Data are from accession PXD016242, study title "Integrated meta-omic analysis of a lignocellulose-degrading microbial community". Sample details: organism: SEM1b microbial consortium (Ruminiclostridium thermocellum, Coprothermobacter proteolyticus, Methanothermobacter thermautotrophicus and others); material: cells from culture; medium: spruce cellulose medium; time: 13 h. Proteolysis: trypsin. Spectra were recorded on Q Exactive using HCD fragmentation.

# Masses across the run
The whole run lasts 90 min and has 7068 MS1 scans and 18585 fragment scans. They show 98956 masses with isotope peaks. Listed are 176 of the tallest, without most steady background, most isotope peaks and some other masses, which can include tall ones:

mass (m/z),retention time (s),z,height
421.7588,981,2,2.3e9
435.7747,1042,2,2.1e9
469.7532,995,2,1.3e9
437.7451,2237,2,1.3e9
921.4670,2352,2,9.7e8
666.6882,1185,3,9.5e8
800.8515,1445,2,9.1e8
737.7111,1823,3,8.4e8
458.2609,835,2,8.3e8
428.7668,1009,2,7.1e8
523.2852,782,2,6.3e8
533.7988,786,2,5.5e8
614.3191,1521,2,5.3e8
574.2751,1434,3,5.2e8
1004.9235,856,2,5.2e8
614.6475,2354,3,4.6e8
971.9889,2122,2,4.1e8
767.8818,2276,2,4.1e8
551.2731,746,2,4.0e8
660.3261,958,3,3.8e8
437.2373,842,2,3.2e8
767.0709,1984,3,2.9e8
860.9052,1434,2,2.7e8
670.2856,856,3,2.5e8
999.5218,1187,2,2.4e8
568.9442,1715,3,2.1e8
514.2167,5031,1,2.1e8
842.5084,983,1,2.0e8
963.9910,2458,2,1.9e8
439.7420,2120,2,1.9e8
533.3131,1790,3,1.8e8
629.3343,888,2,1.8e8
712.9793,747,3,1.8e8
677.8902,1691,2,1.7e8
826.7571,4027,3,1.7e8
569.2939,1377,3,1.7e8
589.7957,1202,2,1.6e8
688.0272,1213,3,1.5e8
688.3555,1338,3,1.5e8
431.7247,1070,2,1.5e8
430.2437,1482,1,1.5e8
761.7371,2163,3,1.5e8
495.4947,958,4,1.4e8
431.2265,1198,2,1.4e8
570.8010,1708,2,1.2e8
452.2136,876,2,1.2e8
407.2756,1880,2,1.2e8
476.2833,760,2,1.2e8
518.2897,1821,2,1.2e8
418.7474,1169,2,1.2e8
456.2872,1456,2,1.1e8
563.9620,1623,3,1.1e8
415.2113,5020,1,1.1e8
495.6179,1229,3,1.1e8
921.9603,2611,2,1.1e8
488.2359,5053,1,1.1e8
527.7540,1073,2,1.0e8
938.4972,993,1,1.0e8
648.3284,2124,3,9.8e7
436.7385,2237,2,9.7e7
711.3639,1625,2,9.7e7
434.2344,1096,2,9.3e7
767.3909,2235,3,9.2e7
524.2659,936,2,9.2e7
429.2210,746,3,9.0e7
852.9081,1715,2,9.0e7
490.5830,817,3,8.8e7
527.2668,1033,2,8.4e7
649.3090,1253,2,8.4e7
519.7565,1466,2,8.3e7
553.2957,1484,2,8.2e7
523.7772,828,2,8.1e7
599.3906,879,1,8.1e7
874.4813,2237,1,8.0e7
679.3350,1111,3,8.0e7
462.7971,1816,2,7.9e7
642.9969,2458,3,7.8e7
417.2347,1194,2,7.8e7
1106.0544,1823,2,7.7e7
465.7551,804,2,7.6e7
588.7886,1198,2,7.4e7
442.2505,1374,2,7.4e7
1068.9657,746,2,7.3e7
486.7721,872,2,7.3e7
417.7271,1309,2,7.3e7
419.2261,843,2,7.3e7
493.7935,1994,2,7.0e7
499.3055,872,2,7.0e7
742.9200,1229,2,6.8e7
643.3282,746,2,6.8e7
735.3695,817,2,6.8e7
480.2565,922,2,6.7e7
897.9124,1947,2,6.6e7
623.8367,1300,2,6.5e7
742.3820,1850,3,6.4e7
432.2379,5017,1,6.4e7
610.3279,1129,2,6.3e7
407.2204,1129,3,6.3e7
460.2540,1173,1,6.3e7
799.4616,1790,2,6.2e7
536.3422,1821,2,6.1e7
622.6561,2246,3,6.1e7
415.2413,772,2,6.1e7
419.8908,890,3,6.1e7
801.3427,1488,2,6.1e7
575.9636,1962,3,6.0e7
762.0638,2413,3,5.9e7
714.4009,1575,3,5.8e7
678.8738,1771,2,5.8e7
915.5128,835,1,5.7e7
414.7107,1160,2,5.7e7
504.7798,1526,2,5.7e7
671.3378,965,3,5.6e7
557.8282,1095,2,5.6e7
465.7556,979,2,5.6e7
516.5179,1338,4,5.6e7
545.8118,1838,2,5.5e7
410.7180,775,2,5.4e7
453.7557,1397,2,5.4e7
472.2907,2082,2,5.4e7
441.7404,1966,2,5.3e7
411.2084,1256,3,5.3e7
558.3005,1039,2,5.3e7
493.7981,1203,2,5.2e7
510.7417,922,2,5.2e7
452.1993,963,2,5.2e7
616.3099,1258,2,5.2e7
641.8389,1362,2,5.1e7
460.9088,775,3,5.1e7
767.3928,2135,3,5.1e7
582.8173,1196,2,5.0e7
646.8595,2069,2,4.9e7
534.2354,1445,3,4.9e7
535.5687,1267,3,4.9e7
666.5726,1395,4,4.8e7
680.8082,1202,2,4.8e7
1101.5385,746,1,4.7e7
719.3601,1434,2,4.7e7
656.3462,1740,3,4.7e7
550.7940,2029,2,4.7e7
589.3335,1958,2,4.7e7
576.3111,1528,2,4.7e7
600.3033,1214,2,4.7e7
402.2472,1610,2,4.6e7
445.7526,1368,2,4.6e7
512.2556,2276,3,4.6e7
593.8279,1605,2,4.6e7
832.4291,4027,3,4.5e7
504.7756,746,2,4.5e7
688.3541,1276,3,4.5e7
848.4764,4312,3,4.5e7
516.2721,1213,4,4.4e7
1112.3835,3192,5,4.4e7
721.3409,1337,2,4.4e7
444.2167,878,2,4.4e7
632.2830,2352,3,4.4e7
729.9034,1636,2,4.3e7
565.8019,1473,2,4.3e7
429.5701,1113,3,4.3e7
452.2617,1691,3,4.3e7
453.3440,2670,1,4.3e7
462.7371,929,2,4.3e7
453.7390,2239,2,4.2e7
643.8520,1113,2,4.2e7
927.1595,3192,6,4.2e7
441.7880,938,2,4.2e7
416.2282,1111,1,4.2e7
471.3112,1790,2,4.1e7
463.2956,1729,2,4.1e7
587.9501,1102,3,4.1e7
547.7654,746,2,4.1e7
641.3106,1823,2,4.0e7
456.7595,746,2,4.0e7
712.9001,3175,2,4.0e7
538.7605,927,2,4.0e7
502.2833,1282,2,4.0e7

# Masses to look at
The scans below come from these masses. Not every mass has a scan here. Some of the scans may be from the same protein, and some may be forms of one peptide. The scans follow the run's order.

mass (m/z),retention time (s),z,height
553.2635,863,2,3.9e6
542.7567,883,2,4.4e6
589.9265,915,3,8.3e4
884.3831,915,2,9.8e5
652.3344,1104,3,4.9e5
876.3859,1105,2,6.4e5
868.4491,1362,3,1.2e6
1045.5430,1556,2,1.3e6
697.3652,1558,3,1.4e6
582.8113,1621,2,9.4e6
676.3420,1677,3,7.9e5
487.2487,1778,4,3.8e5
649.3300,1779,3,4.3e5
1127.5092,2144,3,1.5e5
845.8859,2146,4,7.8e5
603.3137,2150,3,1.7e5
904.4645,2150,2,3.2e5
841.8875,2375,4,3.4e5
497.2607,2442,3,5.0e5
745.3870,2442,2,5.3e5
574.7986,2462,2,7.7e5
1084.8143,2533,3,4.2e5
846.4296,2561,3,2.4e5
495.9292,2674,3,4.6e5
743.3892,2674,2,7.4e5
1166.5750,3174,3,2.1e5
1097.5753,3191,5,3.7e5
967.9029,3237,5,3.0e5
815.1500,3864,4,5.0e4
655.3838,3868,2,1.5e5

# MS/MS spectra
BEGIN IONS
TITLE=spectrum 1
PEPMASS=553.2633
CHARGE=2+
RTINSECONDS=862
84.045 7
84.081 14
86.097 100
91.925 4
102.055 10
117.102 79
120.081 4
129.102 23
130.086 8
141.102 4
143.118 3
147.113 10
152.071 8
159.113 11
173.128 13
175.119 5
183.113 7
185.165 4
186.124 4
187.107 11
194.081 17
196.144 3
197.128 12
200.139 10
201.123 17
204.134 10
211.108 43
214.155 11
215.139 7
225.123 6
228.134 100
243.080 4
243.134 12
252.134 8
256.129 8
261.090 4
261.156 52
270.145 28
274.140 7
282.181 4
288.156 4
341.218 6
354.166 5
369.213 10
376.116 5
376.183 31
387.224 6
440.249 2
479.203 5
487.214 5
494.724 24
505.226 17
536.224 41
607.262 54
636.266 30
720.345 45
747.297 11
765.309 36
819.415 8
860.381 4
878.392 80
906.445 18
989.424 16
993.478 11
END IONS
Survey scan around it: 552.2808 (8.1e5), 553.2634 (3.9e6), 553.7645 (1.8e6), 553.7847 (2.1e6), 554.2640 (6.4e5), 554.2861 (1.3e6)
Proposed peptide: VQIEMEDGGK
Assignment confidence: 99%
Fragment assignments:
147.113: y1+
204.134: y2+
261.156: y3+
376.183: y4+
505.226: y5+
636.266: y6+
765.309: y7+
878.392: y8+
228.134: b2+
341.218: b3+
129.102: y1-H2O+
130.086: y1-NH3+
186.124: y2-H2O+
187.107: y2-NH3+
487.214: y5-H2O+
747.297: y7-H2O+
860.381: y8-H2O+
989.424: y9-NH3+
494.724: y9-H2O++
211.108: b2-NH3+
200.139: a2+
215.139: internal IE-CO
225.123: internal IE-H2O
243.080: internal EM-H2O
243.134: internal IE
261.090: internal EM
376.116: internal MED
84.045: immonium E-H2O
84.081: immonium K-NH3
86.097: immonium L/I
102.055: immonium E
Likely interfering peptide: ISSVLAGGSC[+57.0215]R [z=2] - y1+ 175.119, b2+ 201.123, b3+ 288.156, b4+ 387.224, y4+ 479.203, y5+ 536.224, y6+ 607.262, y7+ 720.345, y8+ 819.415, y9+ 906.445, y10+ 993.478

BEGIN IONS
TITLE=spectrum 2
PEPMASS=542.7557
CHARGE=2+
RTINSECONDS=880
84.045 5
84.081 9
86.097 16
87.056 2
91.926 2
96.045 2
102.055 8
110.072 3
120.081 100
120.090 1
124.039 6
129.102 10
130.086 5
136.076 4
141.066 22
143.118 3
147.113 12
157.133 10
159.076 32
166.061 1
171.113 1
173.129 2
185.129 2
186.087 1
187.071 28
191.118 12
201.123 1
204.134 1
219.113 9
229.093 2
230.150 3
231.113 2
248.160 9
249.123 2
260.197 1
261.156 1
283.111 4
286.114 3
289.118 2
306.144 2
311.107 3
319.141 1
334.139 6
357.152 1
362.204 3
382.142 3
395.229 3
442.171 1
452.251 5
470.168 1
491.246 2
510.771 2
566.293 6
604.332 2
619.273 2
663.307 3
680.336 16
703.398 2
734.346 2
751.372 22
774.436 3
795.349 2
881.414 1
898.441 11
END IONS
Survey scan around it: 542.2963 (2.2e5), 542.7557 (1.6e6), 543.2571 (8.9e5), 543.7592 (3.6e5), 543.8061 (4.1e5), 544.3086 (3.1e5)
Proposed peptide: GEFANNGFTK
Assignment confidence: 99%
Fragment assignments:
147.113: y1+
248.160: y2+
395.229: y3+
452.251: y4+
566.293: y5+
680.336: y6+
751.372: y7+
898.441: y8+
187.071: b2+
334.139: b3+
129.102: y1-H2O+
130.086: y1-NH3+
230.150: y2-H2O+
663.307: y6-NH3+
734.346: y7-NH3+
881.414: y8-NH3+
159.076: a2+
306.144: a3+
186.087: internal AN
191.118: internal FA-CO
219.113: internal FA
229.093: internal NN
231.113: internal FT-H2O
249.123: internal FT
286.114: internal NNG
319.141: internal NGF
357.152: internal ANNG
84.045: immonium E-H2O
84.081: immonium K-NH3
87.056: immonium N
102.055: immonium E
120.081: immonium F

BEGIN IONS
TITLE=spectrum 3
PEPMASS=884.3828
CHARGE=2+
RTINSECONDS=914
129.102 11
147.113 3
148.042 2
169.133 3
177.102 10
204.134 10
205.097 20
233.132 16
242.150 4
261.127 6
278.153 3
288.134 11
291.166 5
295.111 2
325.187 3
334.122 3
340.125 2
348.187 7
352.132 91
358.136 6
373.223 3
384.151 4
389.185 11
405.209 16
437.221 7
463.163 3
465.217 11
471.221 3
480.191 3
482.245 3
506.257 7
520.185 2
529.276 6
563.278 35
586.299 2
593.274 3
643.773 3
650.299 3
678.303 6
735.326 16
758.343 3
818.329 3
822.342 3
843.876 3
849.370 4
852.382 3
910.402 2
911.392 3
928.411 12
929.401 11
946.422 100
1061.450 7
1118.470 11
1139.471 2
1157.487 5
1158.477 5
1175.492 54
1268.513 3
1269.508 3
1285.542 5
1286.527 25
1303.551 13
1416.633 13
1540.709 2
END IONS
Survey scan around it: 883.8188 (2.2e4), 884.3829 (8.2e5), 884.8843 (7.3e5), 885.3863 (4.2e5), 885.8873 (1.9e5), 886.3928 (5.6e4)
Proposed peptide: GFM[+15.9949]IQGGDPNGDGTGGSGK
Assignment confidence: 99%
Fragment assignments:
147.113: y1+
204.134: y2+
291.166: y3+
348.187: y4+
405.209: y5+
506.257: y6+
563.278: y7+
678.303: y8+
735.326: y9+
849.370: y10+
946.422: y11+
1061.450: y12+
1118.470: y13+
1175.492: y14+
1303.551: y15+
1416.633: y16+
205.097: b2+
352.132: b3+
465.217: b4+
593.274: b5+
650.299: b6+
822.342: b8+
129.102: y1-H2O+
928.411: y11-H2O+
929.401: y11-NH3+
1157.487: y14-H2O+
1285.542: y15-H2O+
1286.527: y15-NH3+
288.134: b3-CH4SO+
334.122: b3-H2O+
529.276: b5-CH4SO+
586.299: b6-CH4SO+
758.343: b8-CH4SO+
177.102: a2+
437.221: a4+
852.382: precursor-CH4SO++
233.132: internal M[+15.9949]I-CO
242.150: internal IQ
261.127: internal M[+15.9949]I
295.111: internal FM[+15.9949]
358.136: internal QGGD
384.151: internal GDPN
389.185: internal M[+15.9949]IQ

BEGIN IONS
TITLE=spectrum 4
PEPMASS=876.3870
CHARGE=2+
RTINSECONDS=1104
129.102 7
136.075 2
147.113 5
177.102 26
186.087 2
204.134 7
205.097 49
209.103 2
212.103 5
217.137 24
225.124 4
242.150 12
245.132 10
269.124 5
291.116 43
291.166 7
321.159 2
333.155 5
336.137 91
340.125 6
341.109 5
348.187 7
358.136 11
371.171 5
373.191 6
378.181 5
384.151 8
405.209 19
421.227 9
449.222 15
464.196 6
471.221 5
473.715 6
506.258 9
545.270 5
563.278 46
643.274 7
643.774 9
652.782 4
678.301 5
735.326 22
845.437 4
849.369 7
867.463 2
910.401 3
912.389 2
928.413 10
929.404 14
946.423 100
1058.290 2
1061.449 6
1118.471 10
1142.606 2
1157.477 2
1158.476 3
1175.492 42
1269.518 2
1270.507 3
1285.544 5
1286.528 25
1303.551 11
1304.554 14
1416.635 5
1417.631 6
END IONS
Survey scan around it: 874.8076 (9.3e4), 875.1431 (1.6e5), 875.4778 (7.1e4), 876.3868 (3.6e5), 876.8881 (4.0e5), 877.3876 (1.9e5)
Compared with scan 3, the neutral mass is about 15.99 Da lighter. The peaks in common include that scan's y9+, y10+, y11+, y12+, y13+, y14+, y15+ and y16+. Moved by the same mass: scan 3's b3+ to 336.137, b4+ to 449.222.
Proposed peptide: GFMIQGGDPNGDGTGGSGK
Assignment confidence: 99%
Fragment assignments:
147.113: y1+
204.134: y2+
291.166: y3+
348.187: y4+
405.209: y5+
506.258: y6+
563.278: y7+
678.301: y8+
735.326: y9+
849.369: y10+
946.423: y11+
473.715: y11++
1061.449: y12+
1118.471: y13+
1175.492: y14+
1303.551: y15+
1416.635: y16+
205.097: b2+
336.137: b3+
449.222: b4+
129.102: y1-H2O+
545.270: y7-H2O+
928.413: y11-H2O+
929.404: y11-NH3+
1157.477: y14-H2O+
1158.476: y14-NH3+
1285.544: y15-H2O+
1286.528: y15-NH3+
643.274: y15-H2O++
177.102: a2+
421.227: a4+
186.087: internal QG
212.103: internal PN
217.137: internal MI-CO
242.150: internal IQ
245.132: internal MI
269.124: internal PNG
358.136: internal QGGD
373.191: internal MIQ
384.151: internal GDPN
643.774: y15-H2O++ 13C
1304.554: y15+ 13C
1417.631: y16+ 13C

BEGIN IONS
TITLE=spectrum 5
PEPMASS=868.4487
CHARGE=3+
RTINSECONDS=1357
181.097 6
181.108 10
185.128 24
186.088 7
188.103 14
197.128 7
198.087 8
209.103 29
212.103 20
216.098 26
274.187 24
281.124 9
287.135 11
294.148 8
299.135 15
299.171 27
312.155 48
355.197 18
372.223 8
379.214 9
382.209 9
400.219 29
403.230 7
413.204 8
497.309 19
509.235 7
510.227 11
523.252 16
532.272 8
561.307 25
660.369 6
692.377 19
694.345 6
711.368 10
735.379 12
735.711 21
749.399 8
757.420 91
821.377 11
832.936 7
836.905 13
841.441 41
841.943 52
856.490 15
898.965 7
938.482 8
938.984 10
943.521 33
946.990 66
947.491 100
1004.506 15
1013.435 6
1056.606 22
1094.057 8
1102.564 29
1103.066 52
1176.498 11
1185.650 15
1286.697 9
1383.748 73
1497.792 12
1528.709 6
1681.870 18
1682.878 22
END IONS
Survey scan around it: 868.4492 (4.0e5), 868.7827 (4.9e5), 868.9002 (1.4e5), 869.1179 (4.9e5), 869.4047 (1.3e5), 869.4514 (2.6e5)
Proposed peptide: IANTPVDPNPSNPTELSVPKEEVR
Assignment confidence: 99%
Fragment assignments:
274.187: y2+
403.230: y3+
532.272: y4+
660.369: y5+
757.420: y6+
379.214: y6++
856.490: y7+
943.521: y8+
1056.606: y9+
1185.650: y10+
1286.697: y11+
1383.748: y12+
692.377: y12++
1497.792: y13+
749.399: y13++
1681.870: y15+
841.441: y15++
946.990: y17++
1004.506: y18++
1102.564: y20++
185.128: b2+
299.171: b3+
400.219: b4+
711.368: b7+
832.936: y15-NH3++
938.482: y17-NH3++
1094.057: y20-NH3++
382.209: b4-H2O+
694.345: b7-NH3+
372.223: a4+
186.088: internal AN
188.103: internal NT-CO
197.128: internal PV
198.087: internal NT-H2O
212.103: internal PN
216.098: internal NT
281.124: internal NPS-H2O
287.135: internal ANT
299.135: internal NPS
312.155: internal PVD
355.197: internal PKE
413.204: internal TPVD
510.227: internal PNPSN
523.252: internal PVDPN
841.943: y15++ 13C
938.984: y17-NH3++ 13C
947.491: y17++ 13C
1103.066: y20++ 13C
1682.878: y15+ 13C

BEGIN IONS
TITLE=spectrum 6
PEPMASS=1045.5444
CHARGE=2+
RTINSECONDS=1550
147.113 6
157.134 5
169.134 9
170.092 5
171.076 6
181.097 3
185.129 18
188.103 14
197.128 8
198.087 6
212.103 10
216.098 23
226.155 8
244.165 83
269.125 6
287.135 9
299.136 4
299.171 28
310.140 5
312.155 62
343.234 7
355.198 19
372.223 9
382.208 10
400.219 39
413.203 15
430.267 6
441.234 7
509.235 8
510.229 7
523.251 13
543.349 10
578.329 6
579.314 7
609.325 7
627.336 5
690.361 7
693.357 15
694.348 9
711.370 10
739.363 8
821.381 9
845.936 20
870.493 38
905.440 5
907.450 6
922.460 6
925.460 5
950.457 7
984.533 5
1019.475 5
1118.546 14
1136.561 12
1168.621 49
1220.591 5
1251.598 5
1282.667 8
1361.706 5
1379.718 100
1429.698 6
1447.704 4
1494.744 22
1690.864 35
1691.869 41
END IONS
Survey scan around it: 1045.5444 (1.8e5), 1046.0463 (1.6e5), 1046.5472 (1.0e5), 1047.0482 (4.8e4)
Relative to scan 5, the neutral mass is about 513.25 Da lighter. The peaks in common include that scan's b2+, b3+, b4+ and b7+. Moved by the same mass: that scan's y6+ to 244.165 (y2+ here), y7+ to 343.234 (y3+ here), y8+ to 430.267 (y4+ here), y9+ to 543.349 (y5+ here), y12+ to 870.493 (y8+ here).
Proposed peptide: IANTPVDPNPSNPTELSVPK
Assignment confidence: 99%
Fragment assignments:
147.113: y1+
244.165: y2+
343.234: y3+
430.267: y4+
543.349: y5+
870.493: y8+
984.533: y9+
1168.621: y11+
1282.667: y12+
1379.718: y13+
690.361: y13++
1494.744: y14+
1690.864: y16+
845.936: y16++
185.129: b2+
299.171: b3+
400.219: b4+
711.370: b7+
922.460: b9+
1220.591: b12+
226.155: y2-H2O+
1361.706: y13-H2O+
739.363: y14-NH3++
382.208: b4-H2O+
578.329: b6-H2O+
579.314: b6-NH3+
693.357: b7-H2O+
905.440: b9-NH3+
157.134: a2+
372.223: a4+
169.134: internal PV-CO
188.103: internal NT-CO
197.128: internal PV
198.087: internal NT-H2O
212.103: internal PN
216.098: internal NT
269.125: internal ANT-H2O
287.135: internal ANT
299.136: internal NPS
312.155: internal PVD
413.203: internal TPVD
441.234: internal PTEL
510.229: internal PNPSN
523.251: internal PVDPN
627.336: internal PTELSV
1691.869: y16+ 13C

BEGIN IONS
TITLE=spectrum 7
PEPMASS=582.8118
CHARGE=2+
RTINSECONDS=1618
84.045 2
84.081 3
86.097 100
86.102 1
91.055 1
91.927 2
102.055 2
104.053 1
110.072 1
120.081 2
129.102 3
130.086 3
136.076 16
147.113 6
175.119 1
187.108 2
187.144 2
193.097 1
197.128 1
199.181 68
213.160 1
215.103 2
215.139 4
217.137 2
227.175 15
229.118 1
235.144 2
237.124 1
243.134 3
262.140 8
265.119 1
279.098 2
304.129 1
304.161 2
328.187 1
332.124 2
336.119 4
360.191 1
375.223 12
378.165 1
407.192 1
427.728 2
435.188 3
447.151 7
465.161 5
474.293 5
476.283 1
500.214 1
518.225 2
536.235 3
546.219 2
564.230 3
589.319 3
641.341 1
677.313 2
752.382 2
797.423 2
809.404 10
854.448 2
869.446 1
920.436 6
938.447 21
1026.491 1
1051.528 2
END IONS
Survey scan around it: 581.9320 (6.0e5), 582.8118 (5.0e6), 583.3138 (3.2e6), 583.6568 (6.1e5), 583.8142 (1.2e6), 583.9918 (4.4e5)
Proposed peptide: LIEGYDVLDK
Assignment confidence: 99%
Fragment assignments:
147.113: y1+
262.140: y2+
375.223: y3+
474.293: y4+
589.319: y5+
752.382: y6+
809.404: y7+
938.447: y8+
1051.528: y9+
227.175: b2+
129.102: y1-H2O+
130.086: y1-NH3+
920.436: y8-H2O+
199.181: a2+
187.108: internal DV-CO
213.160: internal VL
215.103: internal DV
215.139: internal IE-CO
229.118: internal LD
243.134: internal IE
279.098: internal YD
328.187: internal DVL
336.119: internal GYD
378.165: internal YDV
435.188: internal GYDV
465.161: internal EGYD
84.045: immonium E-H2O
84.081: immonium K-NH3
86.097: immonium L/I
102.055: immonium E
136.076: immonium Y

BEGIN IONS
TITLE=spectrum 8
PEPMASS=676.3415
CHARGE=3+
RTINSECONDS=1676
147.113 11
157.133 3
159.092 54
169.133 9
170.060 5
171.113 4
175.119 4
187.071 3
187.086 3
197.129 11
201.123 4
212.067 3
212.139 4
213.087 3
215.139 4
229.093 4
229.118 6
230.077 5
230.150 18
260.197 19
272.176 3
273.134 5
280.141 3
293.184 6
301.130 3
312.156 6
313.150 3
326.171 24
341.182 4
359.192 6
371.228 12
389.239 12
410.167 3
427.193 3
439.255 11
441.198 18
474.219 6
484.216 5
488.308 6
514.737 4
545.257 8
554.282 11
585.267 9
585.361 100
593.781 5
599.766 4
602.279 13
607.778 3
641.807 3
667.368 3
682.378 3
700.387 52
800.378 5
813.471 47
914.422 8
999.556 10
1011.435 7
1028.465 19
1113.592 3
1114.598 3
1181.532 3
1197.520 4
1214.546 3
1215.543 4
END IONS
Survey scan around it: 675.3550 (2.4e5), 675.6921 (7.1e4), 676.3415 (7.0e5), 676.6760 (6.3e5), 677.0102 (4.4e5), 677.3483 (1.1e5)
Proposed peptide: TKEDAGPTNNWIDPVELK
Assignment confidence: 99%
Fragment assignments:
147.113: y1+
260.197: y2+
389.239: y3+
488.308: y4+
585.361: y5+
293.184: y5++
700.387: y6+
813.471: y7+
999.556: y8+
1113.592: y9+
230.150: b2+
359.192: b3+
474.219: b4+
545.257: b5+
273.134: b5++
602.279: b6+
800.378: b8+
914.422: b9+
1028.465: b10+
514.737: b10++
1214.546: b11+
607.778: b11++
371.228: y3-H2O+
682.378: y6-H2O+
212.139: b2-H2O+
341.182: b3-H2O+
1011.435: b10-NH3+
1197.520: b11-NH3+
169.133: internal PV-CO
187.071: internal DA
197.129: internal PV
201.123: internal ID-CO
213.087: internal DP
229.093: internal NN
229.118: internal ID
301.130: internal NW
312.156: internal DPV
313.150: internal PTN
326.171: internal IDP
427.193: internal PTNN
439.255: internal PVEL
441.198: internal DPVE
159.092: immonium W
1114.598: y9+ 13C
1215.543: b11+ 13C

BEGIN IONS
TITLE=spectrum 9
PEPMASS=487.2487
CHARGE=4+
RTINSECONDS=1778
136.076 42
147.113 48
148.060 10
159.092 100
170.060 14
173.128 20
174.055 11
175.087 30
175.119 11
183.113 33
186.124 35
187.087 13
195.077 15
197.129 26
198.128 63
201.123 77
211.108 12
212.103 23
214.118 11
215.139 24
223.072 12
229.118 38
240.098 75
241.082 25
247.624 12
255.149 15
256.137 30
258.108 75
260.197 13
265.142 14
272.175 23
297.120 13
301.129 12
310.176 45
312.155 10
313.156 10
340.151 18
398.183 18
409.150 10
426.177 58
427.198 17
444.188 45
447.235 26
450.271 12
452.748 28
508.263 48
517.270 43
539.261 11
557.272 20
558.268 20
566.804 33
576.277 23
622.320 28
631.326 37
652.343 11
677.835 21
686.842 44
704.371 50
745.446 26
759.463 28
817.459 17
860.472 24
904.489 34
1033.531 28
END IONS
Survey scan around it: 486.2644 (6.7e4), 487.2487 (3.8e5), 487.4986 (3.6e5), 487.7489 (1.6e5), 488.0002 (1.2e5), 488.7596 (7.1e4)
Proposed peptide: EQWLQEVESIKEHYK
Assignment confidence: 99%
Fragment assignments:
147.113: y1+
310.176: y2+
447.235: y3+
576.277: y4+
704.371: y5+
817.459: y6+
904.489: y7+
452.748: y7++
1033.531: y8+
517.270: y8++
566.804: y9++
631.326: y10++
258.108: b2+
444.188: b3+
557.272: b4+
558.268: y4-H2O+
508.263: y8-H2O++
622.320: y10-H2O++
686.842: y11-NH3++
240.098: b2-H2O+
241.082: b2-NH3+
426.177: b3-H2O+
539.261: b4-H2O+
173.128: internal SI-CO
183.113: internal SI-H2O
201.123: internal SI
211.108: internal EV-H2O
229.118: internal EV
301.129: internal HY
136.076: immonium Y
159.092: immonium W

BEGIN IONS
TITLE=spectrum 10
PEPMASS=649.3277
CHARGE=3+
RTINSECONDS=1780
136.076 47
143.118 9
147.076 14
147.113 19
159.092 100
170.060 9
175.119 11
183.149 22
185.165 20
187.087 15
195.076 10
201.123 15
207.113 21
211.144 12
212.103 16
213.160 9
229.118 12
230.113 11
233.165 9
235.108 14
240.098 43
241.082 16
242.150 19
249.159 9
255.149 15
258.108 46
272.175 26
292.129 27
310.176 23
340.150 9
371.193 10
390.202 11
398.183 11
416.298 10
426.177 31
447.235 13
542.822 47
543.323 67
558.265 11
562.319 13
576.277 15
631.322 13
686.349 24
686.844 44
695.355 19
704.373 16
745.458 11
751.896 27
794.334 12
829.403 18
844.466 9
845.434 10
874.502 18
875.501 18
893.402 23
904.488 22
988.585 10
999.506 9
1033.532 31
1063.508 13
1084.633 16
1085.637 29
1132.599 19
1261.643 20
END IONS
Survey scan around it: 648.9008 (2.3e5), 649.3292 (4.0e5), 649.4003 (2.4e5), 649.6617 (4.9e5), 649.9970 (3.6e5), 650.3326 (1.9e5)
Same neutral mass as scan 9, in a different charge state and at about the same time. Recurring here: scan 9's y1+, y2+, y3+, y4+, y5+, y7+, y8+ and y10++.
Proposed peptide: EQWLQEVESIKEHYK
Assignment confidence: 99%
Fragment assignments:
147.113: y1+
310.176: y2+
447.235: y3+
576.277: y4+
704.373: y5+
904.488: y7+
1033.532: y8+
1132.599: y9+
1261.643: y10+
631.322: y10++
695.355: y11++
751.896: y12++
258.108: b2+
147.076: y2-NH3++
558.265: y4-H2O+
686.844: y11-NH3++
240.098: b2-H2O+
241.082: b2-NH3+
426.177: b3-H2O+
230.113: a2+
201.123: internal SI
229.118: internal EV
242.150: internal LQ
371.193: internal LQE
136.076: immonium Y
159.092: immonium W
Likely interfering peptide: VLPLETIDKLR [z=2] - y1+ 175.119, b2+ 213.160, y3+ 416.298, y6+ 745.458, y7+ 874.502, y9+ 1084.633

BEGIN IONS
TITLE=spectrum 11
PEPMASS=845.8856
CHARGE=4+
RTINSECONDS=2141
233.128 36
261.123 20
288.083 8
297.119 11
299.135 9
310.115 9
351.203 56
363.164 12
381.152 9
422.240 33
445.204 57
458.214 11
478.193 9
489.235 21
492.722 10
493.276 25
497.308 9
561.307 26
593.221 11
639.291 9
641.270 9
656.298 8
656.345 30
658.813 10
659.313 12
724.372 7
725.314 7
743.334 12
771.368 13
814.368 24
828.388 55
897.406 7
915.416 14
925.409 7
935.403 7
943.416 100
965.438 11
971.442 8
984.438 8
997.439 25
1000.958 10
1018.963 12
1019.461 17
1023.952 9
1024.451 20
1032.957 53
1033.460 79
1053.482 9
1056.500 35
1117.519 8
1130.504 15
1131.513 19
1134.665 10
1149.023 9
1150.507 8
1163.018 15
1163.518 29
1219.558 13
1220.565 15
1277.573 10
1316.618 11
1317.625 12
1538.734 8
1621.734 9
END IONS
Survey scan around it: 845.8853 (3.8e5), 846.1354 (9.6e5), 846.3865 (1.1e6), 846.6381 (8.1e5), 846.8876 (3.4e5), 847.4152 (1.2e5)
Proposed peptide: KSNDPNSATSQFFIM[+15.9949]HGDAPYLDGDYAAFGK
Assignment confidence: 99%
Fragment assignments:
351.203: y3+
422.240: y4+
493.276: y5+
656.345: y6+
771.368: y7+
828.388: y8+
943.416: y9+
1056.500: y10+
1219.558: y11+
1316.618: y12+
658.813: y12++
445.204: b4+
656.298: b6+
743.334: b7+
814.368: b8+
915.416: b9+
458.214: b9++
1130.504: b11+
1277.573: b12+
639.291: b12++
997.439: b18++
1032.957: b19++
1163.018: b21++
925.409: y9-H2O+
725.314: b7-H2O+
363.164: b7-H2O++
897.406: b9-H2O+
984.438: b10-H2O+
492.722: b10-H2O++
1023.952: b19-H2O++
1024.451: b19-NH3++
233.128: internal PY-CO
261.123: internal PY
288.083: internal DGD
299.135: internal PNS
310.115: internal HGD
381.152: internal HGDA
489.235: internal PYLD
659.313: y12++ 13C
1033.460: b19++ 13C
1131.513: b11+ 13C
1163.518: b21++ 13C
1220.565: y11+ 13C
1317.625: y12+ 13C

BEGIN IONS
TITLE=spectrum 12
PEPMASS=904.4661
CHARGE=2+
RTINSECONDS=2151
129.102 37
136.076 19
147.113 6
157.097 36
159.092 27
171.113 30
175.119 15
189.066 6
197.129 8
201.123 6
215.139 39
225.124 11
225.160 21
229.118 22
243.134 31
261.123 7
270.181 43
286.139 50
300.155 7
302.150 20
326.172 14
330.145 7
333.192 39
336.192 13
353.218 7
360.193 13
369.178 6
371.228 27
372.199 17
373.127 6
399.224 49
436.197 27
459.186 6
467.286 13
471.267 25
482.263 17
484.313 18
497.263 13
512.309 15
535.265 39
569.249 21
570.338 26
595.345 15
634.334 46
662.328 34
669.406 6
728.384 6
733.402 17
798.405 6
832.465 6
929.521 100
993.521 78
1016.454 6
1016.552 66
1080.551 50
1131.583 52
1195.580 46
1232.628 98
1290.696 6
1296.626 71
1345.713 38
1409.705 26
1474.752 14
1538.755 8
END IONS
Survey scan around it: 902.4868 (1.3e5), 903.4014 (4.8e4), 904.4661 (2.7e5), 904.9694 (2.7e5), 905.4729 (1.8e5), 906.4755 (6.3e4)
Proposed peptide: IGVELTDSPYVVVNM[+15.9949]R
Assignment confidence: 99%
Fragment assignments:
175.119: y1+
436.197: y3+
535.265: y4+
634.334: y5+
733.402: y6+
993.521: y8+
497.263: y8++
1080.551: y9+
1195.580: y10+
1296.626: y11+
1409.705: y12+
1538.755: y13+
171.113: b2+
270.181: b3+
399.224: b4+
512.309: b5+
728.384: b7+
372.199: y3-CH4SO+
471.267: y4-CH4SO+
570.338: y5-CH4SO+
669.406: y6-CH4SO+
832.465: y7-CH4SO+
929.521: y8-CH4SO+
1016.552: y9-CH4SO+
1131.583: y10-CH4SO+
1232.628: y11-CH4SO+
1345.713: y12-CH4SO+
1474.752: y13-CH4SO+
595.345: b6-H2O+
371.228: a4+
484.313: a5+
286.139: internal GVE
360.193: internal PYV
136.076: immonium Y

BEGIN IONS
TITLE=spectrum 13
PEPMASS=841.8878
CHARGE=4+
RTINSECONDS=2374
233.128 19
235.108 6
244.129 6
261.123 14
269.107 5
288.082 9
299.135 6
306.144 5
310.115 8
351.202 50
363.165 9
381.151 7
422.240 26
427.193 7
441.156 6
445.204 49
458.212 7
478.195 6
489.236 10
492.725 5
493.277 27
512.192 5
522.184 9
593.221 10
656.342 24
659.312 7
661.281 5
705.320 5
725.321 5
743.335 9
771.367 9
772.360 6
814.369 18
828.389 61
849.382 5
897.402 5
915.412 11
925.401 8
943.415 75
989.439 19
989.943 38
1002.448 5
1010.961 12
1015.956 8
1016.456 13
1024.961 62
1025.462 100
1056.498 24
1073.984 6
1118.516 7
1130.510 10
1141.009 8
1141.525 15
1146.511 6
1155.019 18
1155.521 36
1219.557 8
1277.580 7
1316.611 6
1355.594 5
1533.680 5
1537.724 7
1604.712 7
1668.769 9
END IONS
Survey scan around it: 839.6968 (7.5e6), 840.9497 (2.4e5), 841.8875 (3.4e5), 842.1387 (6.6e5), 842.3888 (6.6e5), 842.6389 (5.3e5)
Compared with scan 11, this peptide measures about 15.99 Da lighter. Shared peaks include that scan's y5+, y6+, y7+, y8+, y9+, y10+, y11+ and y12+. Shifted by that mass, divided by the ion's charge: scan 11's b18++ to 989.439, b19++ to 1024.961, b21++ to 1155.019.
Proposed peptide: KSNDPNSATSQFFIMHGDAPYLDGDYAAFGK
Assignment confidence: 99%
Fragment assignments:
351.202: y3+
422.240: y4+
493.277: y5+
656.342: y6+
771.367: y7+
828.389: y8+
943.415: y9+
1056.498: y10+
1219.557: y11+
1316.611: y12+
445.204: b4+
743.335: b7+
814.369: b8+
915.412: b9+
458.212: b9++
1002.448: b10+
1130.510: b11+
1277.580: b12+
1537.724: b14+
1668.769: b15+
989.439: b18++
1024.961: b19++
1155.019: b21++
925.401: y9-H2O+
427.193: b4-H2O+
725.321: b7-H2O+
363.165: b7-H2O++
897.402: b9-H2O+
492.725: b10-H2O++
1015.956: b19-H2O++
1016.456: b19-NH3++
1146.511: b21-NH3++
233.128: internal PY-CO
235.108: internal YA
261.123: internal PY
269.107: internal MH
288.082: internal DGD
299.135: internal PNS
306.144: internal YAA
310.115: internal HGD
381.151: internal HGDA
441.156: internal MHGD
489.236: internal PYLD
661.281: internal PYLDGD
989.943: b18++ 13C
1025.462: b19++ 13C
1155.521: b21++ 13C

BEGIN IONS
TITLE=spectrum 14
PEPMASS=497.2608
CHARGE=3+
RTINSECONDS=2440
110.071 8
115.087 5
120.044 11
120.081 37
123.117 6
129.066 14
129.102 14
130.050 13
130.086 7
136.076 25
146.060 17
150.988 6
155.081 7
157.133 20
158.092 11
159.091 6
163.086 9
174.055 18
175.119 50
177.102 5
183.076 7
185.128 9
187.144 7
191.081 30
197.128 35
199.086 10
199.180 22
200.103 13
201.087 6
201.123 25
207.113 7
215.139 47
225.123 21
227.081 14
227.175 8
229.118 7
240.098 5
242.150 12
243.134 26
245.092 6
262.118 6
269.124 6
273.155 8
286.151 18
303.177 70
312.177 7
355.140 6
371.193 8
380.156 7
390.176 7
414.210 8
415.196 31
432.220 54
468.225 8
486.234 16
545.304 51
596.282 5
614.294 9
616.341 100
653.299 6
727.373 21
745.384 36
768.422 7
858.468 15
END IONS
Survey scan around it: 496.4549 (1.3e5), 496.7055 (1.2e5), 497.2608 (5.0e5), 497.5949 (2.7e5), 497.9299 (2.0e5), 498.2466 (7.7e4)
Proposed peptide: ELW[+3.9949]AQLEALEQR
Assignment confidence: 90%
Fragment assignments:
175.119: y1+
303.177: y2+
432.220: y3+
545.304: y4+
273.155: y4++
616.341: y5+
858.468: y7+
243.134: b2+
745.384: b6+
158.092: y1-NH3+
286.151: y2-NH3+
414.210: y3-H2O+
225.123: b2-H2O+
415.196: b3-H2O+
486.234: b4-H2O+
614.294: b5-H2O+
727.373: b6-H2O+
215.139: a2+
157.133: internal AL-CO
183.076: internal EA-H2O
185.128: internal AL
200.103: internal AQ
201.087: internal EA
242.150: internal QL
262.118: internal W[+3.9949]A
371.193: internal QLE
390.176: internal W[+3.9949]AQ
159.091: immonium W

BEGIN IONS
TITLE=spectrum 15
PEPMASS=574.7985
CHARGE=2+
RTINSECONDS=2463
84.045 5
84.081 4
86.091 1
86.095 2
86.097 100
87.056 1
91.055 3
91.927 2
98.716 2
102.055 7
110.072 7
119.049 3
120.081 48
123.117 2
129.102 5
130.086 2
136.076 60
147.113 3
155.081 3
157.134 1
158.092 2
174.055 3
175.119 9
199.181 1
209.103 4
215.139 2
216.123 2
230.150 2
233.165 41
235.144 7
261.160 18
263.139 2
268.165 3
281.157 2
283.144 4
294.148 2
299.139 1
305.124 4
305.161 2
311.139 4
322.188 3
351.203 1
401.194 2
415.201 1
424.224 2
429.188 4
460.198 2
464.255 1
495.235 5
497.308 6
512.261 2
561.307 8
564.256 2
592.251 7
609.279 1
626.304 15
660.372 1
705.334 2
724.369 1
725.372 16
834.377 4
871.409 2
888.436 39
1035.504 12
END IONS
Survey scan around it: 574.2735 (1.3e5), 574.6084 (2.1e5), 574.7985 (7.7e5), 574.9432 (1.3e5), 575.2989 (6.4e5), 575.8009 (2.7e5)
Proposed peptide: IFYVNW[+3.9949]FR
Assignment confidence: 90%
Fragment assignments:
175.119: y1+
322.188: y2+
512.261: y3+
626.304: y4+
725.372: y5+
888.436: y6+
1035.504: y7+
261.160: b2+
424.224: b3+
158.092: y1-NH3+
305.161: y2-NH3+
495.235: y3-NH3+
609.279: y4-NH3+
871.409: y6-NH3+
233.165: a2+
235.144: internal YV-CO
263.139: internal YV
283.144: internal FY-CO
305.124: internal NW[+3.9949]
311.139: internal FY
86.097: immonium L/I
87.056: immonium N
120.081: immonium F
136.076: immonium Y

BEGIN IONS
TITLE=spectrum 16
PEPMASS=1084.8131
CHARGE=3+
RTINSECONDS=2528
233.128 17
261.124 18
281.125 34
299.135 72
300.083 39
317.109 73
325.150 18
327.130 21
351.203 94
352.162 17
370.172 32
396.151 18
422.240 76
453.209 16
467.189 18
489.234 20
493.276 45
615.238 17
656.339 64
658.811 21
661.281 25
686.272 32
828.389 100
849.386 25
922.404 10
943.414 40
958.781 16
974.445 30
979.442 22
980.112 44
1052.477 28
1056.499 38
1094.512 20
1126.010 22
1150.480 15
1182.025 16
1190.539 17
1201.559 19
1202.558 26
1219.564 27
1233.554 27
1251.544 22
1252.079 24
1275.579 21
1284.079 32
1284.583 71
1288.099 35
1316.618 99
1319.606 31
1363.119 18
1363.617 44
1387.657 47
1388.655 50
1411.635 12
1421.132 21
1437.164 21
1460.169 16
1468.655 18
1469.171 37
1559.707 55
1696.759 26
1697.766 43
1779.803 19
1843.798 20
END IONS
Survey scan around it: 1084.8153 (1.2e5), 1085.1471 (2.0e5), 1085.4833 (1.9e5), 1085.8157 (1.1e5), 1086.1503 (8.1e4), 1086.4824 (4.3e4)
Against scan 11, this peptide measures about 128.10 Da lighter. The peaks in common include that scan's y5+, y6+, y8+, y9+, y10+, y11+, y12+ and y12++. Moved by the same mass: scan 11's b4+ to 317.109 (b3+ here), b7+ to 615.238 (b6+ here), b8+ to 686.272 (b7+ here).
Proposed peptide: SNDPNSATSQFFIM[+15.9949]HGDAPYLDGDYAAFGK
Assignment confidence: 99%
Fragment assignments:
351.203: y3+
422.240: y4+
493.276: y5+
656.339: y6+
828.389: y8+
943.414: y9+
1056.499: y10+
1219.564: y11+
1316.618: y12+
658.811: y12++
1387.657: y13+
1559.707: y15+
1696.759: y16+
1843.798: y17+
922.404: y17++
1052.477: y19++
1126.010: y20++
1233.554: y22++
1284.079: y23++
1319.606: y24++
1363.119: y25++
1468.655: y27++
979.442: y27+++
317.109: b3+
615.238: b6+
686.272: b7+
1201.559: y11-H2O+
1779.803: y17-CH4SO+
1252.079: y23-CH4SO++
1411.635: y26-NH3++
300.083: b3-NH3+
396.151: b4-H2O+
233.128: internal PY-CO
261.124: internal PY
281.125: internal PNS-H2O
299.135: internal PNS
327.130: internal NDP
370.172: internal PNSA
489.234: internal PYLD
661.281: internal PYLDGD
1202.558: y11-H2O+ 13C
1284.583: y23++ 13C
1363.617: y25++ 13C
1388.655: y13+ 13C
1697.766: y16+ 13C

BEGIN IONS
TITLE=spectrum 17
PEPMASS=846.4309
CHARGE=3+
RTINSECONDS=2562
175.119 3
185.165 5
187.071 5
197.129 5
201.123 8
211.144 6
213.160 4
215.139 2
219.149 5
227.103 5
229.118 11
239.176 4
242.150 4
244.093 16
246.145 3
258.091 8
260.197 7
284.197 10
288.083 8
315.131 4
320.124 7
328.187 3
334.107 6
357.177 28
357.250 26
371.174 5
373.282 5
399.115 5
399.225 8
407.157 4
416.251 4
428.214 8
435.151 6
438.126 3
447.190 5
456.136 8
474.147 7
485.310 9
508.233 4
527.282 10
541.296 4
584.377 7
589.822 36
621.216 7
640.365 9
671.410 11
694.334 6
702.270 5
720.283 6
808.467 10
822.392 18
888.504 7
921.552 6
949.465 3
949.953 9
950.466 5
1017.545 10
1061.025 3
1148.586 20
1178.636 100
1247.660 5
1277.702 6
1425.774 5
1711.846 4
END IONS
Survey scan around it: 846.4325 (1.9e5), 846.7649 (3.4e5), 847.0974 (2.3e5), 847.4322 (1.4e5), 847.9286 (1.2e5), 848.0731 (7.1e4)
Proposed peptide: AVLDQLGEDGDFVPC[+57.0215]LHSVGAPLK
Assignment confidence: 99%
Fragment assignments:
260.197: y2+
357.250: y3+
485.310: y5+
584.377: y6+
671.410: y7+
808.467: y8+
921.552: y9+
541.296: y10++
1178.636: y11+
589.822: y11++
1277.702: y12+
1711.846: y16+
949.465: y18++
284.197: b3+
399.225: b4+
527.282: b5+
640.365: b6+
1061.025: y20-H2O++
185.165: internal VL-CO
187.071: internal GE
197.129: internal VP
201.123: internal LD-CO
211.144: internal PL
213.160: internal VL
229.118: internal LD
242.150: internal QL
244.093: internal DQ
258.091: internal PC[+57.0215]
288.083: internal DGD
320.124: internal GDF
328.187: internal VLD
357.177: internal LDQ
371.174: internal PC[+57.0215]L
428.214: internal QLGE
435.151: internal DGDF
508.233: internal PC[+57.0215]LH
694.334: internal PC[+57.0215]LHSV

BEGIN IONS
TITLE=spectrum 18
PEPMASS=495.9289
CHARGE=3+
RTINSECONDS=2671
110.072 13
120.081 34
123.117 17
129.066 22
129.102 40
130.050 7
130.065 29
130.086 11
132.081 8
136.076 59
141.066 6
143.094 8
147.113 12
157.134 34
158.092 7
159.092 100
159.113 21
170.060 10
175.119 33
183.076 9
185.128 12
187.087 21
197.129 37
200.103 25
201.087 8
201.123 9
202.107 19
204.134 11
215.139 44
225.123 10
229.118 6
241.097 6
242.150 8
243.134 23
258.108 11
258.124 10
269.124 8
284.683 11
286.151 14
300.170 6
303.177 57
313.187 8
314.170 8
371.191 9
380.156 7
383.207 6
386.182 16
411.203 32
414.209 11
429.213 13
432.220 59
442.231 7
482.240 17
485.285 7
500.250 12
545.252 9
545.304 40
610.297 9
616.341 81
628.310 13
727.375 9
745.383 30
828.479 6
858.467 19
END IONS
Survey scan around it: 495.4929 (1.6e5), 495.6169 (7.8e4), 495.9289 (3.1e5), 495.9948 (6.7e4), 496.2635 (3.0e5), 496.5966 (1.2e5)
Against scan 14, this peptide measures about 4.00 Da lighter. Recurring here: scan 14's b2+, y1+, y2+, y3+, y4+, y5+ and y7+.
Proposed peptide: ELWAQLEALEQR
Assignment confidence: 99%
Fragment assignments:
175.119: y1+
303.177: y2+
432.220: y3+
545.304: y4+
616.341: y5+
745.383: y6+
858.467: y7+
243.134: b2+
429.213: b3+
500.250: b4+
628.310: b5+
158.092: y1-NH3+
286.151: y2-NH3+
414.209: y3-H2O+
727.375: y6-H2O+
225.123: b2-H2O+
411.203: b3-H2O+
482.240: b4-H2O+
610.297: b5-H2O+
215.139: a2+
157.134: internal AL-CO
183.076: internal EA-H2O
185.128: internal AL
200.103: internal AQ
201.087: internal EA
242.150: internal QL
258.108: internal EQ
258.124: internal WA
300.170: internal LW
313.187: internal AQL
314.170: internal LEA
371.191: internal QLE
386.182: internal WAQ
442.231: internal AQLE
159.092: immonium W

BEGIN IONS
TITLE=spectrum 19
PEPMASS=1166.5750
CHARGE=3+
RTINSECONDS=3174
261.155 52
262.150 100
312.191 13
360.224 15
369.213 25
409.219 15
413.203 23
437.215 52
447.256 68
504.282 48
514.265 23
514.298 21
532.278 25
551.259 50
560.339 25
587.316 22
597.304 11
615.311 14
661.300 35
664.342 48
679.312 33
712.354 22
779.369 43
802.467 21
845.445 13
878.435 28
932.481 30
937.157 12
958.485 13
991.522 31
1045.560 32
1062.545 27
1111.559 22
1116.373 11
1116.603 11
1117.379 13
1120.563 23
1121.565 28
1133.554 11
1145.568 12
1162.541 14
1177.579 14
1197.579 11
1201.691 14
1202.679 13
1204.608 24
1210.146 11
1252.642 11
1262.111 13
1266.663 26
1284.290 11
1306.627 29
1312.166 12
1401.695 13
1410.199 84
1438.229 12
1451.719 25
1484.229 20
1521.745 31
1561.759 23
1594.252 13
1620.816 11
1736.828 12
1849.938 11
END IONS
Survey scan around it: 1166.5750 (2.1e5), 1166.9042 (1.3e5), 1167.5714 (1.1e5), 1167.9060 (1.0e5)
Proposed peptide: TPIGYM[+15.9949]PTVDAIDTTGLDVSKEDMEELLSVNK
Assignment confidence: 90%
Fragment assignments:
261.155: y2+
360.224: y3+
447.256: y4+
560.339: y5+
802.467: y7+
1062.545: y9+
1177.579: y10+
1306.627: y11+
1521.745: y13+
1620.816: y14+
1410.199: y26++
312.191: b3+
369.213: b4+
532.278: b5+
679.312: b6+
1162.541: b11+
1401.695: y26-NH3++
514.265: b5-H2O+
615.311: b6-CH4SO+
661.300: b6-H2O+
504.282: a5+
413.203: internal PTVD

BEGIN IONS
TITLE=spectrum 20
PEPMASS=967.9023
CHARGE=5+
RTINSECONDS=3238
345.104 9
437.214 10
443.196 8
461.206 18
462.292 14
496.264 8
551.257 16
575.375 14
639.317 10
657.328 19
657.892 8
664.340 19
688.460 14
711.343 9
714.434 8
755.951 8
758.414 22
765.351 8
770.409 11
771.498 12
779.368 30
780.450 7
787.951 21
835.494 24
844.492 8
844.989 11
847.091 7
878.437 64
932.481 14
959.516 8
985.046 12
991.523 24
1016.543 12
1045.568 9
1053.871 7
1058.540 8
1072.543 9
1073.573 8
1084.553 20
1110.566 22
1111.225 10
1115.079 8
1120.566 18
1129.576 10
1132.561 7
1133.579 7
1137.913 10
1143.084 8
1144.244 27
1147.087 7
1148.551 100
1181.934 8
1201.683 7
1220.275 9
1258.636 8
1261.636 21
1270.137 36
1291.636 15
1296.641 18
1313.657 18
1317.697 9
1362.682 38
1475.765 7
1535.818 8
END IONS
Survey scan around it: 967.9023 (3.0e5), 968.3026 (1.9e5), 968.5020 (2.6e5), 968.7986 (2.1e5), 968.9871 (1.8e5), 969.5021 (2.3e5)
Proposed peptide: no peptide assigned

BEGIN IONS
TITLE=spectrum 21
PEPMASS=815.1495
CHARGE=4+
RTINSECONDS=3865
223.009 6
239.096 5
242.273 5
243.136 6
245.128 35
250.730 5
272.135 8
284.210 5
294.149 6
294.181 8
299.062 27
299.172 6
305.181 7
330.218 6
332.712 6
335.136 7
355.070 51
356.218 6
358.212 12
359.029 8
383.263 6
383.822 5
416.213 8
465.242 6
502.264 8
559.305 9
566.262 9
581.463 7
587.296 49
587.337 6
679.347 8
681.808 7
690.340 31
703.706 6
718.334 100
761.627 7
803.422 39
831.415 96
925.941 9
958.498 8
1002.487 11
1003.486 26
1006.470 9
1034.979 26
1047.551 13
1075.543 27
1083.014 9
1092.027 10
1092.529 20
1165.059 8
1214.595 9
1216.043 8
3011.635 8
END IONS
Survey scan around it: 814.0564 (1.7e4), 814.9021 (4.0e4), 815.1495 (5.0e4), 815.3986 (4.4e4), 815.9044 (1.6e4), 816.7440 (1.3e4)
Proposed peptide: RDPFAMLPFIGYNVNDYLQHWLNM[+15.9949]GTK at M+1
Assignment confidence: 99%
Fragment assignments:
305.181: y3+
566.262: y5+
679.347: y6+
1002.487: y8+
1006.470: y16++
1034.979: y17++
1165.059: y19++
272.135: b2+
587.296: b5+
294.149: b5++
718.334: b6+
831.415: b7+
416.213: b7++
1075.543: b9+
925.941: b16++
502.264: y5-CH4SO+
1083.014: y18-NH3++
690.340: a6+
803.422: a7+
1047.551: a9+
245.128: internal PF
335.136: internal GYN
358.212: internal LPF
1003.486: y8+ 13C

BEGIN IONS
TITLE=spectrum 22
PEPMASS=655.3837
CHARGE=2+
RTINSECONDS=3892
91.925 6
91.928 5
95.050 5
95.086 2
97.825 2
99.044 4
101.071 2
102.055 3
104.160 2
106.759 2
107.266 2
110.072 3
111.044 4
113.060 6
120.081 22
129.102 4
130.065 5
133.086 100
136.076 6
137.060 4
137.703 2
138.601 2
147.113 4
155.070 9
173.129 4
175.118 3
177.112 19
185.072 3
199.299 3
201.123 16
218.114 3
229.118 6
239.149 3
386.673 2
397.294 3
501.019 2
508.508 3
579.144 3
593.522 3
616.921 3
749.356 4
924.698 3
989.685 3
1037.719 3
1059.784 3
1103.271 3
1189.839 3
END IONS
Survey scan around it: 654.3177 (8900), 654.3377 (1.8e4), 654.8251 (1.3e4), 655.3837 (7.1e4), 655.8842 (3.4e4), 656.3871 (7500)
Proposed peptide: unidentified

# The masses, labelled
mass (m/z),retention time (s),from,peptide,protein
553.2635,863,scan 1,VQIEMEDGGK,Peptidyl-prolyl cis-trans isomerase (A3DBI0)
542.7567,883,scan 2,GEFANNGFTK,Peptidyl-prolyl cis-trans isomerase (A3DBI0)
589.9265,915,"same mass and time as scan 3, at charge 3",GFM[+15.9949]IQGGDPNGDGTGGSGK,Peptidyl-prolyl cis-trans isomerase (A3DBI0)
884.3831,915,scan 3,GFM[+15.9949]IQGGDPNGDGTGGSGK,Peptidyl-prolyl cis-trans isomerase (A3DBI0)
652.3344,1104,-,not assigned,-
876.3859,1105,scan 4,GFMIQGGDPNGDGTGGSGK,Peptidyl-prolyl cis-trans isomerase (A3DBI0)
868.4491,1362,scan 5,IANTPVDPNPSNPTELSVPKEEVR,Peptidyl-prolyl cis-trans isomerase (A3DBI0)
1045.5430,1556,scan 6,IANTPVDPNPSNPTELSVPK,Peptidyl-prolyl cis-trans isomerase (A3DBI0)
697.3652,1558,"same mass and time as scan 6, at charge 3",IANTPVDPNPSNPTELSVPK,Peptidyl-prolyl cis-trans isomerase (A3DBI0)
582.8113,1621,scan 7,LIEGYDVLDK,Peptidyl-prolyl cis-trans isomerase (A3DBI0)
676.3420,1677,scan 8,TKEDAGPTNNWIDPVELK,pckG
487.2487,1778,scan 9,EQWLQEVESIKEHYK,pckG
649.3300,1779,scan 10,EQWLQEVESIKEHYK,pckG
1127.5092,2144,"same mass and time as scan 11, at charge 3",KSNDPNSATSQFFIM[+15.9949]HGDAPYLDGDYAAFGK,Peptidyl-prolyl cis-trans isomerase (A3DBI0)
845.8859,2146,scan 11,KSNDPNSATSQFFIM[+15.9949]HGDAPYLDGDYAAFGK,Peptidyl-prolyl cis-trans isomerase (A3DBI0)
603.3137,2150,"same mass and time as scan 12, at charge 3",IGVELTDSPYVVVNM[+15.9949]R,pckG
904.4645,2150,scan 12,IGVELTDSPYVVVNM[+15.9949]R,pckG
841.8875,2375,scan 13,KSNDPNSATSQFFIMHGDAPYLDGDYAAFGK,Peptidyl-prolyl cis-trans isomerase (A3DBI0)
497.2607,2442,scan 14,ELW[+3.9949]AQLEALEQR,pckG
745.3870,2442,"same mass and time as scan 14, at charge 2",ELW[+3.9949]AQLEALEQR,pckG
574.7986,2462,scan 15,IFYVNW[+3.9949]FR,pckG
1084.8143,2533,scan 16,SNDPNSATSQFFIM[+15.9949]HGDAPYLDGDYAAFGK,Peptidyl-prolyl cis-trans isomerase (A3DBI0)
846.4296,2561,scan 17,AVLDQLGEDGDFVPC[+57.0215]LHSVGAPLK,pckG
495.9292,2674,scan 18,ELWAQLEALEQR,pckG
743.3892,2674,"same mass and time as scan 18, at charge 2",ELWAQLEALEQR,pckG
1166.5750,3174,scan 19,TPIGYM[+15.9949]PTVDAIDTTGLDVSKEDMEELLSVNK,pckG
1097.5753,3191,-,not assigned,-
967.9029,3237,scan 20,not assigned,-
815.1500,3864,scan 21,RDPFAMLPFIGYNVNDYLQHWLNM[+15.9949]GTK at M+1,pckG
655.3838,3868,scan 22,not assigned,-

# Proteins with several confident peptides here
- Scans 1, 2, 3, 4, 5, 6, 7, 11, 13 and 16: 8 peptides of Peptidyl-prolyl cis-trans isomerase (Cthe_0068, A3DBI0, Acetivibrio thermocellus). These scans cover residues 38-47, 84-102, 106-115 and 130-194 of its 203 residues.
- Scans 8, 9, 10, 12, 14, 15, 17, 18, 19 and 21: 8 peptides of Phosphoenolpyruvate carboxykinase [GTP] (pckG, A3DJE3, Acetivibrio thermocellus). These scans cover residues 85-102, 135-150, 158-181, 456-482, 491-498, 533-579 and 588-599 of its 605 residues.